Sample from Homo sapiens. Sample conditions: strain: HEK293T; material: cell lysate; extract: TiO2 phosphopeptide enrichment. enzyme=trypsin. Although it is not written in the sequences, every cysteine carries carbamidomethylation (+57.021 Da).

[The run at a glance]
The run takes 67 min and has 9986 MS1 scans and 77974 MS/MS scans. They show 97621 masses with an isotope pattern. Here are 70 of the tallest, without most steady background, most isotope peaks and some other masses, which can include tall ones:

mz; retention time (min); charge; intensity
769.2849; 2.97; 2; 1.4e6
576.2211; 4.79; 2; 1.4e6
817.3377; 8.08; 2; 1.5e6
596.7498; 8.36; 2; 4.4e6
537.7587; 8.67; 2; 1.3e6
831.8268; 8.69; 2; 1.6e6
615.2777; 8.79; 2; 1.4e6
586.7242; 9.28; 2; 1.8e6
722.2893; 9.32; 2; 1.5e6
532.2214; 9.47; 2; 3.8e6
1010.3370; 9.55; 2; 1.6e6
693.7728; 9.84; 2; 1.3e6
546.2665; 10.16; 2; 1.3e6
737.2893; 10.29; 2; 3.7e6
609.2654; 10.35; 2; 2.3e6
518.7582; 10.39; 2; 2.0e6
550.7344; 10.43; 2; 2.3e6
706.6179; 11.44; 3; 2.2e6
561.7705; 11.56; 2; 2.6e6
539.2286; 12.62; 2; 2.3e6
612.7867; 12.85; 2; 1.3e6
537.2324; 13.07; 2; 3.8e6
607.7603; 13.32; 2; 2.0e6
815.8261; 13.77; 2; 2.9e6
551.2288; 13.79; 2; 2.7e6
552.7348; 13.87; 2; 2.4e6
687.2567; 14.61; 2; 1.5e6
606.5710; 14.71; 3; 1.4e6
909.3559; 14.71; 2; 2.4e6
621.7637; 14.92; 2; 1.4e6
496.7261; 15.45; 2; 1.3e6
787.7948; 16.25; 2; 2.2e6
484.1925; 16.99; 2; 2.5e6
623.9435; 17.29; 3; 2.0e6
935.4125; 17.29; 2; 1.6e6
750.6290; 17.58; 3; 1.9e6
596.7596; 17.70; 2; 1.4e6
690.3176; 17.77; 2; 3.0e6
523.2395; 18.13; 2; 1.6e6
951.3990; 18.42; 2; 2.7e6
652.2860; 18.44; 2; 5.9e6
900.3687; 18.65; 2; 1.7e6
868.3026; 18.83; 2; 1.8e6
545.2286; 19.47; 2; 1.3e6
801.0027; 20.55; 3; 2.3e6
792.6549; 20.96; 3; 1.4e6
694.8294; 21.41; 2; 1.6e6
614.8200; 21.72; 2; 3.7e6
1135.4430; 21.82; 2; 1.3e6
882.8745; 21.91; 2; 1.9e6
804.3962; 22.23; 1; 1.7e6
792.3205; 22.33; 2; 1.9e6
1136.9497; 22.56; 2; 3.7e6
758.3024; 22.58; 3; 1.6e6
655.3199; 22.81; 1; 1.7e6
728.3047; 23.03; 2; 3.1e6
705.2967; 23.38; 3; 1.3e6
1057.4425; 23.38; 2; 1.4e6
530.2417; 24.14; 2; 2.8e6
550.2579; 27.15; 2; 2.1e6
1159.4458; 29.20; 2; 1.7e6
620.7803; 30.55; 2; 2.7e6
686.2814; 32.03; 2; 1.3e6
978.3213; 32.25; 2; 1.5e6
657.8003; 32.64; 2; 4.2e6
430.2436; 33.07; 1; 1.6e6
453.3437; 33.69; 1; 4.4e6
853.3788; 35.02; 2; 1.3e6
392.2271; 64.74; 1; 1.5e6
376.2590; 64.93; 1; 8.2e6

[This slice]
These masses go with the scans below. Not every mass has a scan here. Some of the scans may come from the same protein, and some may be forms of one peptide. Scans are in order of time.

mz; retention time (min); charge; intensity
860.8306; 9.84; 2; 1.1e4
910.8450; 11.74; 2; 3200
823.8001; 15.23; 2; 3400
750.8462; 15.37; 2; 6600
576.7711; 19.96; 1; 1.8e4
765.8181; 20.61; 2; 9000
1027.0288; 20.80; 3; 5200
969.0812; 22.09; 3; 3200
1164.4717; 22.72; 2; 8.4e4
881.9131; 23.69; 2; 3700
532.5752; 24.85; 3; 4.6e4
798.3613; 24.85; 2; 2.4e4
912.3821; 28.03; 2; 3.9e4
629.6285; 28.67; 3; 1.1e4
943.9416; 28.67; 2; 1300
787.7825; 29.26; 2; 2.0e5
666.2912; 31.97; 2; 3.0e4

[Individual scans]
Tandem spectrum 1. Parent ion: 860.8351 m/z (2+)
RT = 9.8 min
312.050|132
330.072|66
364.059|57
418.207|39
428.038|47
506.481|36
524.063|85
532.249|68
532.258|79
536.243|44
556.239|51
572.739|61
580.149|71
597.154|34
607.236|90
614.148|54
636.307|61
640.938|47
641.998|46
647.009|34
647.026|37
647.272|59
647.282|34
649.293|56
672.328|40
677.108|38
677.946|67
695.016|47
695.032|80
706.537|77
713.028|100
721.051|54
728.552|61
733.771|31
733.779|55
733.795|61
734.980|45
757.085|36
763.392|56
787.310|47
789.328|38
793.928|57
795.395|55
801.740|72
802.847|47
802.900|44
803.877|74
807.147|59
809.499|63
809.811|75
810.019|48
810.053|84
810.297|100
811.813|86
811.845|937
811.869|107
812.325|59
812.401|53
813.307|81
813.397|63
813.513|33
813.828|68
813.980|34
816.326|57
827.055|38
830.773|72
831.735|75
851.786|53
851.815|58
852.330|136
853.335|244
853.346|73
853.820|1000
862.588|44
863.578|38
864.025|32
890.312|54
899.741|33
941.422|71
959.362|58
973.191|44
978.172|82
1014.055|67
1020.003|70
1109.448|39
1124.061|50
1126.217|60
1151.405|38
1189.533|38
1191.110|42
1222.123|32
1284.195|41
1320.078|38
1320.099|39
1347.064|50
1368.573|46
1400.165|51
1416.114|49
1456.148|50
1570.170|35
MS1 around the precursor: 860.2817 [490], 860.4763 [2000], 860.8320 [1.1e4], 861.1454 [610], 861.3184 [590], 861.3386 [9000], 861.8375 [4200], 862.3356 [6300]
Explained peaks: 418.207 y3+ +ENR; 532.249 y5+ +GG; 647.272 y6+ +D; 607.236 y10++; 959.362 b8+; 647.282 b6-NH3+; 811.845 precursor-H3PO4++; 852.330 precursor-NH3++
Best match: YGATDRS[Phospho]QDDGGENR
Posterior probability: 85%
Not ruled out: none

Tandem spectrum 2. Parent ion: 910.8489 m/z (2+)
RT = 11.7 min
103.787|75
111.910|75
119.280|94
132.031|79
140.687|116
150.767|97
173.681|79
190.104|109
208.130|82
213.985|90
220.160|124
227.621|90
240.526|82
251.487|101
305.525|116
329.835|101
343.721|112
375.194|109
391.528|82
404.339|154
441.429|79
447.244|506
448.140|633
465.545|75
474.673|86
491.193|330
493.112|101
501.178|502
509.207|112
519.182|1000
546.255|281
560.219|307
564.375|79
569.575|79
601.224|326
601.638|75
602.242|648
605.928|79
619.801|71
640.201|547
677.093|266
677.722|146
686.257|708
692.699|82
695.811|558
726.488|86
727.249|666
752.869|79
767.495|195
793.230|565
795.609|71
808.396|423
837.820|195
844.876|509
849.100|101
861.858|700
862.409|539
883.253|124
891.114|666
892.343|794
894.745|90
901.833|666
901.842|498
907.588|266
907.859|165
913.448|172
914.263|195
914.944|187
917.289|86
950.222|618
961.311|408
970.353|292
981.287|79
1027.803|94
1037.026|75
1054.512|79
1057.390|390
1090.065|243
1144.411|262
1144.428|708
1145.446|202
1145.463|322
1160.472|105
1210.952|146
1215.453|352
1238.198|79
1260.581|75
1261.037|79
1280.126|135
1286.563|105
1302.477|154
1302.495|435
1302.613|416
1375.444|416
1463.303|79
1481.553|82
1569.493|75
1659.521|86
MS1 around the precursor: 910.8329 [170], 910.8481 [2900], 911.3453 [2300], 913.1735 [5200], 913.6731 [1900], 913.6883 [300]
Explained peaks: 970.353 y9+; 1057.390 y10+ +S; 1144.428 y11+ +S; 1215.453 y12+ +A; 1302.495 y13+ +S; 448.140 b4+; 519.182 b5+ +A; 501.178 b5-H2O+; 861.858 precursor-H3PO4++; 901.833 precursor-H2O++
Best match: MSDNASASSGSDQGPSS[Phospho]R
Posterior probability: 40%
Not ruled out: MSDNASASSGSDQGPS[Phospho]SR (prob. 40%); MSDNASASSGS[Phospho]DQGPSSR (prob. 5%)
The doubt is over which residue is modified.

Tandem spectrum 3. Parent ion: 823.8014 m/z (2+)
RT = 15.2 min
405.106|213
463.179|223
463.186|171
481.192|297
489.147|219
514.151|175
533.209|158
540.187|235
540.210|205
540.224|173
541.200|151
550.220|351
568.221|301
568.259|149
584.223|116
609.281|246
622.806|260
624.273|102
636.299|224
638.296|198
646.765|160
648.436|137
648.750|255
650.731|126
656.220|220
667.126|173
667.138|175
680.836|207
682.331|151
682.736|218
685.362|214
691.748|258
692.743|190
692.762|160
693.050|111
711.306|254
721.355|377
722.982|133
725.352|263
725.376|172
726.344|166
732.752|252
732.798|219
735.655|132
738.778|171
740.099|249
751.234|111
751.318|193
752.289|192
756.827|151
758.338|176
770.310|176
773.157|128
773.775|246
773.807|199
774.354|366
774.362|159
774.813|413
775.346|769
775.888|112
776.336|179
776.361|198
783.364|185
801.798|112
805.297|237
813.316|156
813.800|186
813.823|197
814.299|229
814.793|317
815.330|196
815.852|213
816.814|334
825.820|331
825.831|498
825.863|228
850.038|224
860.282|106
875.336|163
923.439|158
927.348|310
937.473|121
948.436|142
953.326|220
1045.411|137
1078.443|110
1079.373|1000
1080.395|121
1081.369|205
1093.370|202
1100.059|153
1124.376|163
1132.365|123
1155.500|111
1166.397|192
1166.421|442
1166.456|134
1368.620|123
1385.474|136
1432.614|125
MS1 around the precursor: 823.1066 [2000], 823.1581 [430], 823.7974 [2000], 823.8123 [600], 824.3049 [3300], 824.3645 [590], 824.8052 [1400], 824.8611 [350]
Explained peaks: 624.273 y5+; 1079.373 y8+ +PY[Phospho]D; 540.187 y8++; 1166.397 y9+ +S; 691.748 y11++ +SE; 481.192 b4+; 568.221 b5+ +S; 1124.376 b9+; 682.736 y11-H2O++; 463.179 b4-H2O+; 550.220 b5-H2O+; 540.224 a5+; 774.813 precursor-H3PO4++; 814.793 precursor-H2O++
Best match: TYSESPY[Phospho]DTDCTK
Posterior probability: 90%
Not ruled out: none

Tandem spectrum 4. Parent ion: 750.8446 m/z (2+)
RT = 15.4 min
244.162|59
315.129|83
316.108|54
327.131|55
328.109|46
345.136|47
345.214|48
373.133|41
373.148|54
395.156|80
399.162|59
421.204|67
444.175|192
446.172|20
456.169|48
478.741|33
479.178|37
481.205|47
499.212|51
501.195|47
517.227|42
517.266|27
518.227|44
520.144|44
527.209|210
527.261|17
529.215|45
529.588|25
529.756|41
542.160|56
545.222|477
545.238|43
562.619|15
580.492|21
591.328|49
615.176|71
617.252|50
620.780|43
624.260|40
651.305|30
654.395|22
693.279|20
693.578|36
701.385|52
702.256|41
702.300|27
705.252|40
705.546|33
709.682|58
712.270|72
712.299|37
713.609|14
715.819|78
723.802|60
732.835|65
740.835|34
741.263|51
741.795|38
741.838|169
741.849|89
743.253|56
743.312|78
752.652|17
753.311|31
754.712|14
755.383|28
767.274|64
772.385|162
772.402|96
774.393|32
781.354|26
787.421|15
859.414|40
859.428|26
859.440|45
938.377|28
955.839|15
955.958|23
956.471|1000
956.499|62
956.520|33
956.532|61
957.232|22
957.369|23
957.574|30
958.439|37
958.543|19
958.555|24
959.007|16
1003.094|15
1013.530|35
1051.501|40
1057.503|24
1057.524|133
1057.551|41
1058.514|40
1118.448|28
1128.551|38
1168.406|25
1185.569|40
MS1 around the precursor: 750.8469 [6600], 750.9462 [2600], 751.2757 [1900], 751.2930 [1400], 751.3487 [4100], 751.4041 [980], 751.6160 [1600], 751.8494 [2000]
Explained peaks: 244.162 y2+ +PK; 345.214 y3+ +T; 772.385 y7+; 859.414 y8+ +S; 956.471 y9+ +P; 478.741 y9++; 1057.524 y10+ +T; 1128.551 y11+ +A; 1185.569 y12+ +G; 316.108 b3+ +AED; 373.133 b4+ +G; 444.175 b5+ +A; 545.222 b6+ +T; 421.204 y8-H2O++; 527.209 b6-H2O+; 624.260 b7-H2O+; 517.227 a6+; 741.838 precursor-H2O++
Best match: AEDGATPSPSNETPK
Posterior probability: 99%
Not ruled out: none

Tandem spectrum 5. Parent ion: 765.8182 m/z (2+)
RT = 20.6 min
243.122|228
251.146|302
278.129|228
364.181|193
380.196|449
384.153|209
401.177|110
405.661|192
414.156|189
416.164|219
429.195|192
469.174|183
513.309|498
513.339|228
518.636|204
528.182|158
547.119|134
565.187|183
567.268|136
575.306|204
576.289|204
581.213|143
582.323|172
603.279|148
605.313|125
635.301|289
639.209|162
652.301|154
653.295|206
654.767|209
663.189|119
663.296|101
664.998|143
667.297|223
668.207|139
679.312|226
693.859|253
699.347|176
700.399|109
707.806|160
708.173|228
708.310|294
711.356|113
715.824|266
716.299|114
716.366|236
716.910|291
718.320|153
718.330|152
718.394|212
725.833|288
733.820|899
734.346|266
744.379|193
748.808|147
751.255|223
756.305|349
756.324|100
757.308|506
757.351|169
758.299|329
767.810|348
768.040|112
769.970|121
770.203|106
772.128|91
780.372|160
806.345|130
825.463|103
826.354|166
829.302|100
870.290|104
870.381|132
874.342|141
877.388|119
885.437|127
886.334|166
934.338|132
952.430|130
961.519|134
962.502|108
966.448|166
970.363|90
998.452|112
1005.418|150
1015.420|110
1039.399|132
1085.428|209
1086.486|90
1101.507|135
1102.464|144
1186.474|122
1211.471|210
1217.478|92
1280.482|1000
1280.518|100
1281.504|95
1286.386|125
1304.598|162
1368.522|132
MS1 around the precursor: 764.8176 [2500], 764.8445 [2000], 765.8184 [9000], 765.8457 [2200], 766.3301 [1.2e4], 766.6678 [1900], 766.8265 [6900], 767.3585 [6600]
Explained peaks: 565.187 y3+ +Y[Phospho]M[Oxidation]R; 751.255 y5+ +AD; 1280.482 y10+; 251.146 b2+ +HI; 567.268 b5+ +MGQ; 780.372 b7+ +NV; 966.448 b9+ +AD; 663.189 y4-NH3+; 364.181 b3-H2O+; 663.296 b6-H2O+; 733.820 precursor-CH4SO++; 757.308 precursor-NH3++
Best match: HIMGQNVADY[Phospho]M[Oxidation]R
Posterior probability: 90%
Not ruled out: none

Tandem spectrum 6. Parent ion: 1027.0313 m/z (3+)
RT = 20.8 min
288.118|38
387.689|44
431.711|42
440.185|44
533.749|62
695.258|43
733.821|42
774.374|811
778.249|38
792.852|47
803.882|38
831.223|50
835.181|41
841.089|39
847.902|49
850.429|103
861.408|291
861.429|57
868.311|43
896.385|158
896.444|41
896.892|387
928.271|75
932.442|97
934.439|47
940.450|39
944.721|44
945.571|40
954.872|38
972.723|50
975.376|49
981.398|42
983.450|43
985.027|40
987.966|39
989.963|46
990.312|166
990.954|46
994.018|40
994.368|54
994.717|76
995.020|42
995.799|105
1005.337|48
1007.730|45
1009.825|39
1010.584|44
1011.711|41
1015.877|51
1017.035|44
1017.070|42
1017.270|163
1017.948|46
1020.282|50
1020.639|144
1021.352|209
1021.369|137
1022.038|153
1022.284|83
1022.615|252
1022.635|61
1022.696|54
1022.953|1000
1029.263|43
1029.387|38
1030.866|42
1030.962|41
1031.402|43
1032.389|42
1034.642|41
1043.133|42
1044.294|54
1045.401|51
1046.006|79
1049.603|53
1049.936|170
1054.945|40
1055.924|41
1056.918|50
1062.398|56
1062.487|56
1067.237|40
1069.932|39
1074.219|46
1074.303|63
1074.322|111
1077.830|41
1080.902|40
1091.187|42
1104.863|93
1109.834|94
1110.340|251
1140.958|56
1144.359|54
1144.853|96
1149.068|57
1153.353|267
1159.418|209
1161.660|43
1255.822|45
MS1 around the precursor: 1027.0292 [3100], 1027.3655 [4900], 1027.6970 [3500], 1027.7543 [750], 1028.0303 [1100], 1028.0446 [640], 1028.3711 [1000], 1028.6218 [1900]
Explained peaks: none
Best match: unassigned

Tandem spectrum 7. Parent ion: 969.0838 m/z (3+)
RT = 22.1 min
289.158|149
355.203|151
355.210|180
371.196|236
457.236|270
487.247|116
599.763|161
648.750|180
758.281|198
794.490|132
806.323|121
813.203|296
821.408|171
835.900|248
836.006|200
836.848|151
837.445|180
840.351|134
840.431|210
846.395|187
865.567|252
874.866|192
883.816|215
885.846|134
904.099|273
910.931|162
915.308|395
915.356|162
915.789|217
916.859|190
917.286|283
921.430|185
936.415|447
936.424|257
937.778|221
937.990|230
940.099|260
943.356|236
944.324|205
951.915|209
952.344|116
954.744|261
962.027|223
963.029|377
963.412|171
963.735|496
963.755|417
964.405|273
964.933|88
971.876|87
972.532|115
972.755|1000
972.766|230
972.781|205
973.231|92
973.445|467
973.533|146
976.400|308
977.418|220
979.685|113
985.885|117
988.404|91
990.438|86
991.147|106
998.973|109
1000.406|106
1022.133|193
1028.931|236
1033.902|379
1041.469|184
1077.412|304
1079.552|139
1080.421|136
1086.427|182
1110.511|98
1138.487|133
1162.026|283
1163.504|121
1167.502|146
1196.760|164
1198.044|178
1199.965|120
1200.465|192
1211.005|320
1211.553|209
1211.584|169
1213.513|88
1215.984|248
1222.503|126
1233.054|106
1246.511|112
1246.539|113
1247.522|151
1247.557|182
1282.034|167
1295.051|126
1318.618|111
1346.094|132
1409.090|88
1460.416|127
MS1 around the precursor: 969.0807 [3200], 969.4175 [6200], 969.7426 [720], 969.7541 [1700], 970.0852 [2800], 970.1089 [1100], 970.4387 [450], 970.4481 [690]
Explained peaks: 289.158 y2+ +NR; 821.408 y8+; 988.404 y9+ +S[Phospho]; 806.323 y16++; 1033.902 y20++; 1211.005 y23++ +PEK; 1246.511 y24++ +A; 1282.034 y25++ +A; 1086.427 b21++; 1215.984 b24++ +TSA; 1233.054 y25-H3PO4++; 836.848 b16-H2O++; 1077.412 b21-H2O++; 936.424 precursor-H3PO4+++
Best match: VNEAAPEKPQDDSGT[Phospho]AGGIS[Phospho]STSASVNR
Posterior probability: 55%
Not ruled out: VNEAAPEKPQDDS[Phospho]GTAGGIS[Phospho]STSASVNR (prob. 20%)
The doubt is over which residue is modified.

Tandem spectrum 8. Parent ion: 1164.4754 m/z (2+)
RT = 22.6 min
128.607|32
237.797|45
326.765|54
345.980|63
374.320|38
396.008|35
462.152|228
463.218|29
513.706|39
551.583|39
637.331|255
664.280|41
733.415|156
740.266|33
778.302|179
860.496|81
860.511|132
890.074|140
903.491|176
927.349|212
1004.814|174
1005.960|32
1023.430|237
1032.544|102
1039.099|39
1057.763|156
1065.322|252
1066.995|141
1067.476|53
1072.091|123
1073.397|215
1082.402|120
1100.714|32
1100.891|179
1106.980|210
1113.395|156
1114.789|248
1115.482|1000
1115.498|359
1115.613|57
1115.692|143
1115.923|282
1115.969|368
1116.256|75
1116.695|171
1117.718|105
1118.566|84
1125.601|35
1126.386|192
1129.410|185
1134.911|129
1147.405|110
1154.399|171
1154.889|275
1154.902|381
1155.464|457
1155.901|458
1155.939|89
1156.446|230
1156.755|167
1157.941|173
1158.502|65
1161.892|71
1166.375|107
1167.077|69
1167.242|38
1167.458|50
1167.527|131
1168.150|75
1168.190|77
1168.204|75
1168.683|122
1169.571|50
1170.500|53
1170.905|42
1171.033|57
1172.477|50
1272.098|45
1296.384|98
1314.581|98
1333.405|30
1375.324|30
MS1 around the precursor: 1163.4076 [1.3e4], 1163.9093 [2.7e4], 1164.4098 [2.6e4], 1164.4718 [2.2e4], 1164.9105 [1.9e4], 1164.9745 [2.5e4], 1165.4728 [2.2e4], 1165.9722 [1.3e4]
Explained peaks: 927.349 y7+; 1129.410 y9+ +DS; 1296.384 y10+ +S[Phospho]; 860.496 b8+; 1032.544 b10+ +GD; 1314.581 b12+ +S[Phospho]D; 1023.430 y18-H3PO4++; 1082.402 b19-H2O++; 1115.482 precursor-H3PO4++; 1155.464 precursor-H2O++; 1155.939 precursor-NH3++; 1156.446 precursor-NH3++ isotope
Best match: IAAPELHKGDS[Phospho]DSEEDEPT[Phospho]K
Posterior probability: 55%
Not ruled out: IAAPELHKGDS[Phospho]DS[Phospho]EEDEPTK (prob. 30%); IAAPELHKGDSDS[Phospho]EEDEPT[Phospho]K (prob. 5%)
The doubt is over which residue is modified.

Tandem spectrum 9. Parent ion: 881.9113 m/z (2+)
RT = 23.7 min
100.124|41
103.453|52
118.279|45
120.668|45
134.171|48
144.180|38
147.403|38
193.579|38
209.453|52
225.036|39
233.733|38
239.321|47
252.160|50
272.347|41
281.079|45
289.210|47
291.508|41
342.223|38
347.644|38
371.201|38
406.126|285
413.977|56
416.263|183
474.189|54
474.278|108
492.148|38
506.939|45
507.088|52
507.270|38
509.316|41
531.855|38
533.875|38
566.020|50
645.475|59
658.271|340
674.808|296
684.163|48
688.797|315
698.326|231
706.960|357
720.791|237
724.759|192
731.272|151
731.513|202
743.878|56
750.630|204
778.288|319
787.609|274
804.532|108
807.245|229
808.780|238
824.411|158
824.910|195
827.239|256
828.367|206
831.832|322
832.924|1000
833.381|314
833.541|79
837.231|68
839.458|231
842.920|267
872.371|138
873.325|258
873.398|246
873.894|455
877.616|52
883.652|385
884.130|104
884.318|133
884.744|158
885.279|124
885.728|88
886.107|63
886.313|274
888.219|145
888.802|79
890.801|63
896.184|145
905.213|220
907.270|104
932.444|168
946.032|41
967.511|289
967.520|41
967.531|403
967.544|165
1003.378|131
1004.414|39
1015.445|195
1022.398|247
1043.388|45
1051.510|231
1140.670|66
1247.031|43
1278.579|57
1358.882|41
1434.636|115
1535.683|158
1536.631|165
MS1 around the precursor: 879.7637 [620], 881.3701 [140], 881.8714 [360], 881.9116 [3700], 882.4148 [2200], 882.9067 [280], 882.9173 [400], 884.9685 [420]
Explained peaks: 416.263 y4+; 967.520 y9+; 1278.579 y12+ +GSS[Phospho]; 1535.683 y14+ +QE; 1022.398 b9+; 698.326 b7-H3PO4+; 778.288 b7-H2O+; 832.924 precursor-H3PO4++; 873.398 precursor-NH3++; 873.894 precursor-NH3++ isotope
Best match: ARQEGSS[Phospho]PEPVEGLAR
Posterior probability: 60%
Not ruled out: ARQEGS[Phospho]SPEPVEGLAR (prob. 30%)
The doubt is over which residue is modified.

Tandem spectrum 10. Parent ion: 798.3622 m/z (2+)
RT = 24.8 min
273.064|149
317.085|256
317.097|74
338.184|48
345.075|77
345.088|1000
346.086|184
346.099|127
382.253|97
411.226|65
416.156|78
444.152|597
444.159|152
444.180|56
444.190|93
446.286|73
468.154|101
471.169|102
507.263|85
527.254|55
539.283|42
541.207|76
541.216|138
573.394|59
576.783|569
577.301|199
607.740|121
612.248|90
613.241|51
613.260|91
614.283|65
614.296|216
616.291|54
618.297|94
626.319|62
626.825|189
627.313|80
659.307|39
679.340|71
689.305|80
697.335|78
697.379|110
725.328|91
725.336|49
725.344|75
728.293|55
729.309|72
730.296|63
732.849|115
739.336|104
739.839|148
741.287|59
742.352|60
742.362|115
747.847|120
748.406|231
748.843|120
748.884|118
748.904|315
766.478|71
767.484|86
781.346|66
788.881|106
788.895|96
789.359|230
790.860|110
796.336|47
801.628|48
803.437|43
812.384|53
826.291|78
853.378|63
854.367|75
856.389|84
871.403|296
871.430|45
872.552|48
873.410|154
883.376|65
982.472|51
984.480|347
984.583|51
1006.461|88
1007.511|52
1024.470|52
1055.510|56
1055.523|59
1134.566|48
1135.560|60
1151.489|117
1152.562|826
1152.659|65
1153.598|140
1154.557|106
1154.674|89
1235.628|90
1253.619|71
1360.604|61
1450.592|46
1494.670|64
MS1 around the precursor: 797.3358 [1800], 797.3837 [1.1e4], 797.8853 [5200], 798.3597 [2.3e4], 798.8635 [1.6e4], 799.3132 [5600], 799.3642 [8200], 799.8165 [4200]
Explained peaks: 527.254 y5+; 614.283 y6+ +S; 742.352 y7+ +Q; 871.403 y8+ +E; 984.480 y9+ +L; 1055.510 y10+ +A; 1152.562 y11+ +P; 576.783 y11++; 626.319 y12++ +V; 1494.670 y13+ +Y[Phospho]; 747.847 y13++; 345.088 b2+ +TY[Phospho]; 444.152 b3+ +V; 541.207 b4+ +P; 612.248 b5+ +A; 725.328 b6+ +L; 854.367 b7+ +E; 853.378 y8-H2O+; 1134.566 y11-H2O+; 1135.560 y11-NH3+; 739.336 y13-NH3++; 317.085 a2+; 416.156 a3+; 697.335 a6+; 789.359 precursor-H2O++; 411.226 internal PALE; 539.283 internal PALEQ; 739.839 y13-NH3++ isotope
Best match: TY[Phospho]VPALEQSADGHK
Posterior probability: 99%
Not ruled out: none

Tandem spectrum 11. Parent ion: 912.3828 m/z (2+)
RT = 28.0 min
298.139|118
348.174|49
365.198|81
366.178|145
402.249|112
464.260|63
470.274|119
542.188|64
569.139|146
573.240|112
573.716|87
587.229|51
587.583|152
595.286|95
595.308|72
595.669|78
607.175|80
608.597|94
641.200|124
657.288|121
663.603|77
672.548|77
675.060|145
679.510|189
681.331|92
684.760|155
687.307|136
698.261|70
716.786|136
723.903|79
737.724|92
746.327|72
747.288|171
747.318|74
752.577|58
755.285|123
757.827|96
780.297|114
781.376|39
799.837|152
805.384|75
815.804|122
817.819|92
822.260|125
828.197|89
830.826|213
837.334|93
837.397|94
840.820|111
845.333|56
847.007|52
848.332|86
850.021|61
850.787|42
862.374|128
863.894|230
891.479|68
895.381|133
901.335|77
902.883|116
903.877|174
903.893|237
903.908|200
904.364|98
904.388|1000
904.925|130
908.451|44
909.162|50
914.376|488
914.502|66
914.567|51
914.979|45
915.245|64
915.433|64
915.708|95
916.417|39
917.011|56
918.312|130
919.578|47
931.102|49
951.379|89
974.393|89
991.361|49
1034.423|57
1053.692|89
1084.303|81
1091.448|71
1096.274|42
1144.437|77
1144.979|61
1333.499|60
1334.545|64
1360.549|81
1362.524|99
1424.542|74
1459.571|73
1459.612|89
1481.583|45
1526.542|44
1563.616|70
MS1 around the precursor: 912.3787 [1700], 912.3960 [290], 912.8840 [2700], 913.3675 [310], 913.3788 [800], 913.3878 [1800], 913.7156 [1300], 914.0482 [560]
Explained peaks: 1481.583 y12+; 837.334 b7+; 951.379 b8+ +N; 1459.571 b12+
Best match: GREDESYNIS[Phospho]EVMSK
Posterior probability: 80%
Not ruled out: GREDESY[Phospho]NISEVMSK (prob. 5%)
The doubt is over which residue is modified.

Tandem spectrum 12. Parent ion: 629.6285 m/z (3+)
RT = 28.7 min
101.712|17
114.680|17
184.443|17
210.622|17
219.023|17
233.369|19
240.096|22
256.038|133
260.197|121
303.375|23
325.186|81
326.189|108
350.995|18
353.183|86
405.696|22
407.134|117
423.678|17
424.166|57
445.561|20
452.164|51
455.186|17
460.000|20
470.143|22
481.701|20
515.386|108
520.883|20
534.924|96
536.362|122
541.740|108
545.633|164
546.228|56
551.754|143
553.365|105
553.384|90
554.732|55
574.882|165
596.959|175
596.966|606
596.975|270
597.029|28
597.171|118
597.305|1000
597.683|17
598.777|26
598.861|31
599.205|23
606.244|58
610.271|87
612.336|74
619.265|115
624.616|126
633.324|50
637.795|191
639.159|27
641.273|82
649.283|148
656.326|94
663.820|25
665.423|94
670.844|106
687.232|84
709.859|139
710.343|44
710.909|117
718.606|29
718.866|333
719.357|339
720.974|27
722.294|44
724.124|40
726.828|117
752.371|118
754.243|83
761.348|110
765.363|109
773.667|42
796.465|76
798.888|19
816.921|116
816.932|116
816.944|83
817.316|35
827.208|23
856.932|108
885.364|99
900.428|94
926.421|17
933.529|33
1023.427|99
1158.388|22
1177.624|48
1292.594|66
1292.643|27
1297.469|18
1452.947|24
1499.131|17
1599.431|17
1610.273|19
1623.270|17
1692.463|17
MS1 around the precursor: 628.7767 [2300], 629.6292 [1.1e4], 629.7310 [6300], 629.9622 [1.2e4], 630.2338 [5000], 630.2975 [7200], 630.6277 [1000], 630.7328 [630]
Explained peaks: 260.197 y2+ +LK; 553.365 y5+ +PPV; 796.465 y7+ +DQ; 933.529 y8+ +H; 718.866 y12++; 816.921 y14++ +PV; 900.428 y15++ +S[Phospho]; 709.859 y12-H2O++; 710.343 y12-NH3++; 353.183 b4-H3PO4+; 554.732 b10-H3PO4++; 765.363 b14-H3PO4++; 596.966 precursor-H3PO4+++; 641.273 internal PYQDH
Best match: SS[Phospho]PVPYQDHDQPPVLK
Posterior probability: 85%
Not ruled out: S[Phospho]SPVPYQDHDQPPVLK (prob. 15%)
The doubt is over which residue is modified.

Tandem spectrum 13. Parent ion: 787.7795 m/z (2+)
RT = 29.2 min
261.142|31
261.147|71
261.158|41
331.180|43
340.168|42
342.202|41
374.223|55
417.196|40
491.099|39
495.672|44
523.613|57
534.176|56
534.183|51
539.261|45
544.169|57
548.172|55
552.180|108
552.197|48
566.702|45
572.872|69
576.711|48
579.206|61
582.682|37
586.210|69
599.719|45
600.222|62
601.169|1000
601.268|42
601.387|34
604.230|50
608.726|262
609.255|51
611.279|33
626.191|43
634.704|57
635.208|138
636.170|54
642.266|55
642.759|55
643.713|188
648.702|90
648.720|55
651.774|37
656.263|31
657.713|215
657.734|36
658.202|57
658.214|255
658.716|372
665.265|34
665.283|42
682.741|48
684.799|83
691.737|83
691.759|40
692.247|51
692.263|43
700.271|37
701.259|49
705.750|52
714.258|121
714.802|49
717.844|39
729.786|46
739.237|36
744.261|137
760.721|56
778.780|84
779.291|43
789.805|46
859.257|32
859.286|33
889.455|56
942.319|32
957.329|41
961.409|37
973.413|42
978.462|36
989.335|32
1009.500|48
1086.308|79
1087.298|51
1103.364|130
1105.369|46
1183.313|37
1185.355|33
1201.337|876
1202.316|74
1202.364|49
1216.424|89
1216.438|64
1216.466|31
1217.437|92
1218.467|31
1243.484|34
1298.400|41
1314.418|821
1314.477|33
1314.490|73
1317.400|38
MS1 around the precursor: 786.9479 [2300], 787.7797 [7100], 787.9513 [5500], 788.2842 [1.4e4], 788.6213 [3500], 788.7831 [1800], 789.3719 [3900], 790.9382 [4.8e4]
Explained peaks: 261.147 y2+ +LE; 1086.308 b9+; 1201.337 b10+ +D; 601.169 b10++; 1314.418 b11+ +L; 657.713 b11++; 714.258 b12++ +L; 744.261 b7-H3PO4+; 859.286 b8-H3PO4+; 1103.364 b10-H3PO4+; 1183.313 b10-H2O+; 552.180 b10-H3PO4++; 1216.438 b11-H3PO4+; 608.726 b11-H3PO4++; 648.702 b11-H2O++; 665.265 b12-H3PO4++; 778.780 precursor-H2O++; 342.202 internal DLL; 658.214 b11++ isotope; 658.716 b11++ 2nd isotope; 1217.437 b11-H3PO4+ isotope
Best match: S[Phospho]GYHDDSDEDLLE
Posterior probability: 65%
Not ruled out: SGYHDDS[Phospho]DEDLLE (prob. 30%)
The doubt is over which residue is modified.

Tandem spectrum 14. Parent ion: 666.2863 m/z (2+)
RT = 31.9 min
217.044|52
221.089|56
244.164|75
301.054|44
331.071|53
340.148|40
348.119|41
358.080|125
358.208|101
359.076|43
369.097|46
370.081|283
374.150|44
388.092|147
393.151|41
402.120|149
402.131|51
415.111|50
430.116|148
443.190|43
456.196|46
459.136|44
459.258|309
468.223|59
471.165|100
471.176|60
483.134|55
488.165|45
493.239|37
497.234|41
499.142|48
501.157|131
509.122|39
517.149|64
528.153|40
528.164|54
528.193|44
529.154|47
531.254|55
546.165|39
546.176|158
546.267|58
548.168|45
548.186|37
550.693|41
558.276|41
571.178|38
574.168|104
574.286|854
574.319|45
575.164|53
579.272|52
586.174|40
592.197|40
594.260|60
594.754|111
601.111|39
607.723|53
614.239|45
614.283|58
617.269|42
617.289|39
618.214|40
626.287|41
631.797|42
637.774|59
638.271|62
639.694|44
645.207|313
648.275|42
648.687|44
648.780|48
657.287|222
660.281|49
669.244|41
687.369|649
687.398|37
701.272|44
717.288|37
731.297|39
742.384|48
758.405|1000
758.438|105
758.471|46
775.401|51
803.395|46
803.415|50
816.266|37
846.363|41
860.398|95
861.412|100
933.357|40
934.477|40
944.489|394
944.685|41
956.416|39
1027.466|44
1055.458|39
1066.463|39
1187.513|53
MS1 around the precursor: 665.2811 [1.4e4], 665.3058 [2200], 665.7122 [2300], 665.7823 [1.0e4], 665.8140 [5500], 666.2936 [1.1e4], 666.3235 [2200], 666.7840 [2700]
Explained peaks: 244.164 y2+ +PK; 358.208 y3+ +N; 459.258 y4+ +T; 574.286 y5+ +D; 687.369 y6+ +I; 758.405 y7+ +A; 944.489 y8+ +W; 1187.513 y9+ +Y[Phospho]; 594.260 y9++; 637.774 y10++ +S; 388.092 b3+ +GSY[Phospho]; 574.168 b4+ +W; 645.207 b5+ +A; 370.081 b3-H2O+; 546.176 a4+; 617.289 precursor-H3PO4++; 657.287 precursor-H2O++; 331.071 internal SY[Phospho]; 402.120 internal Y[Phospho]W-CO; 430.116 internal Y[Phospho]W; 501.157 internal Y[Phospho]WA; 517.149 internal SY[Phospho]W; 614.239 internal Y[Phospho]WAI; 638.271 y10++ isotope
Best match: GSY[Phospho]WAIDTNPK
Posterior probability: 99%
Not ruled out: none

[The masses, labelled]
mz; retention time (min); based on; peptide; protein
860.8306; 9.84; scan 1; YGATDRS[Phospho]QDDGGENR; RBM10
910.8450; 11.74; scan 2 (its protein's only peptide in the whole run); MSDNASASSGSDQGPSS[Phospho]R (site uncertain); TUBGCP5 (rests on one peptide)
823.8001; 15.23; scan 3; TYSESPY[Phospho]DTDCTK; CCDC186
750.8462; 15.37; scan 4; AEDGATPSPSNETPK; MARCKS
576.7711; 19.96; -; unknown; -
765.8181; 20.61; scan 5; HIMGQNVADY[Phospho]M[Oxidation]R; RPL5
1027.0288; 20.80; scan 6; unknown; -
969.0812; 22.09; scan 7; VNEAAPEKPQDDSGT[Phospho]AGGIS[Phospho]STSASVNR (uncertain); UBR4, if the peptide is right
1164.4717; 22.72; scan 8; IAAPELHKGDS[Phospho]DSEEDEPT[Phospho]K (site uncertain); PRCC
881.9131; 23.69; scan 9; ARQEGSS[Phospho]PEPVEGLAR (site uncertain); BBC3
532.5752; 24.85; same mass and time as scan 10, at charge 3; TY[Phospho]VPALEQSADGHK; RBM10
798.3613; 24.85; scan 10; TY[Phospho]VPALEQSADGHK; RBM10
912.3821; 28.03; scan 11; GREDESYNIS[Phospho]EVMSK (site uncertain); HELLS
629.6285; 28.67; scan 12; SS[Phospho]PVPYQDHDQPPVLK (site uncertain); DOT1L
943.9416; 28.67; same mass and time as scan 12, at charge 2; SS[Phospho]PVPYQDHDQPPVLK (site uncertain); DOT1L
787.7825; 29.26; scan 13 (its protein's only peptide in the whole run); S[Phospho]GYHDDSDEDLLE (site uncertain); SORT1 (rests on one peptide)
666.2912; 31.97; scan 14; GSY[Phospho]WAIDTNPK; FOXJ3

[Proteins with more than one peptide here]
- Scans 1 and 10: 2 peptides of RNA-binding protein 10 (RBM10, P98175). These scans cover residues 16-30 and 614-627 of its 930 residues.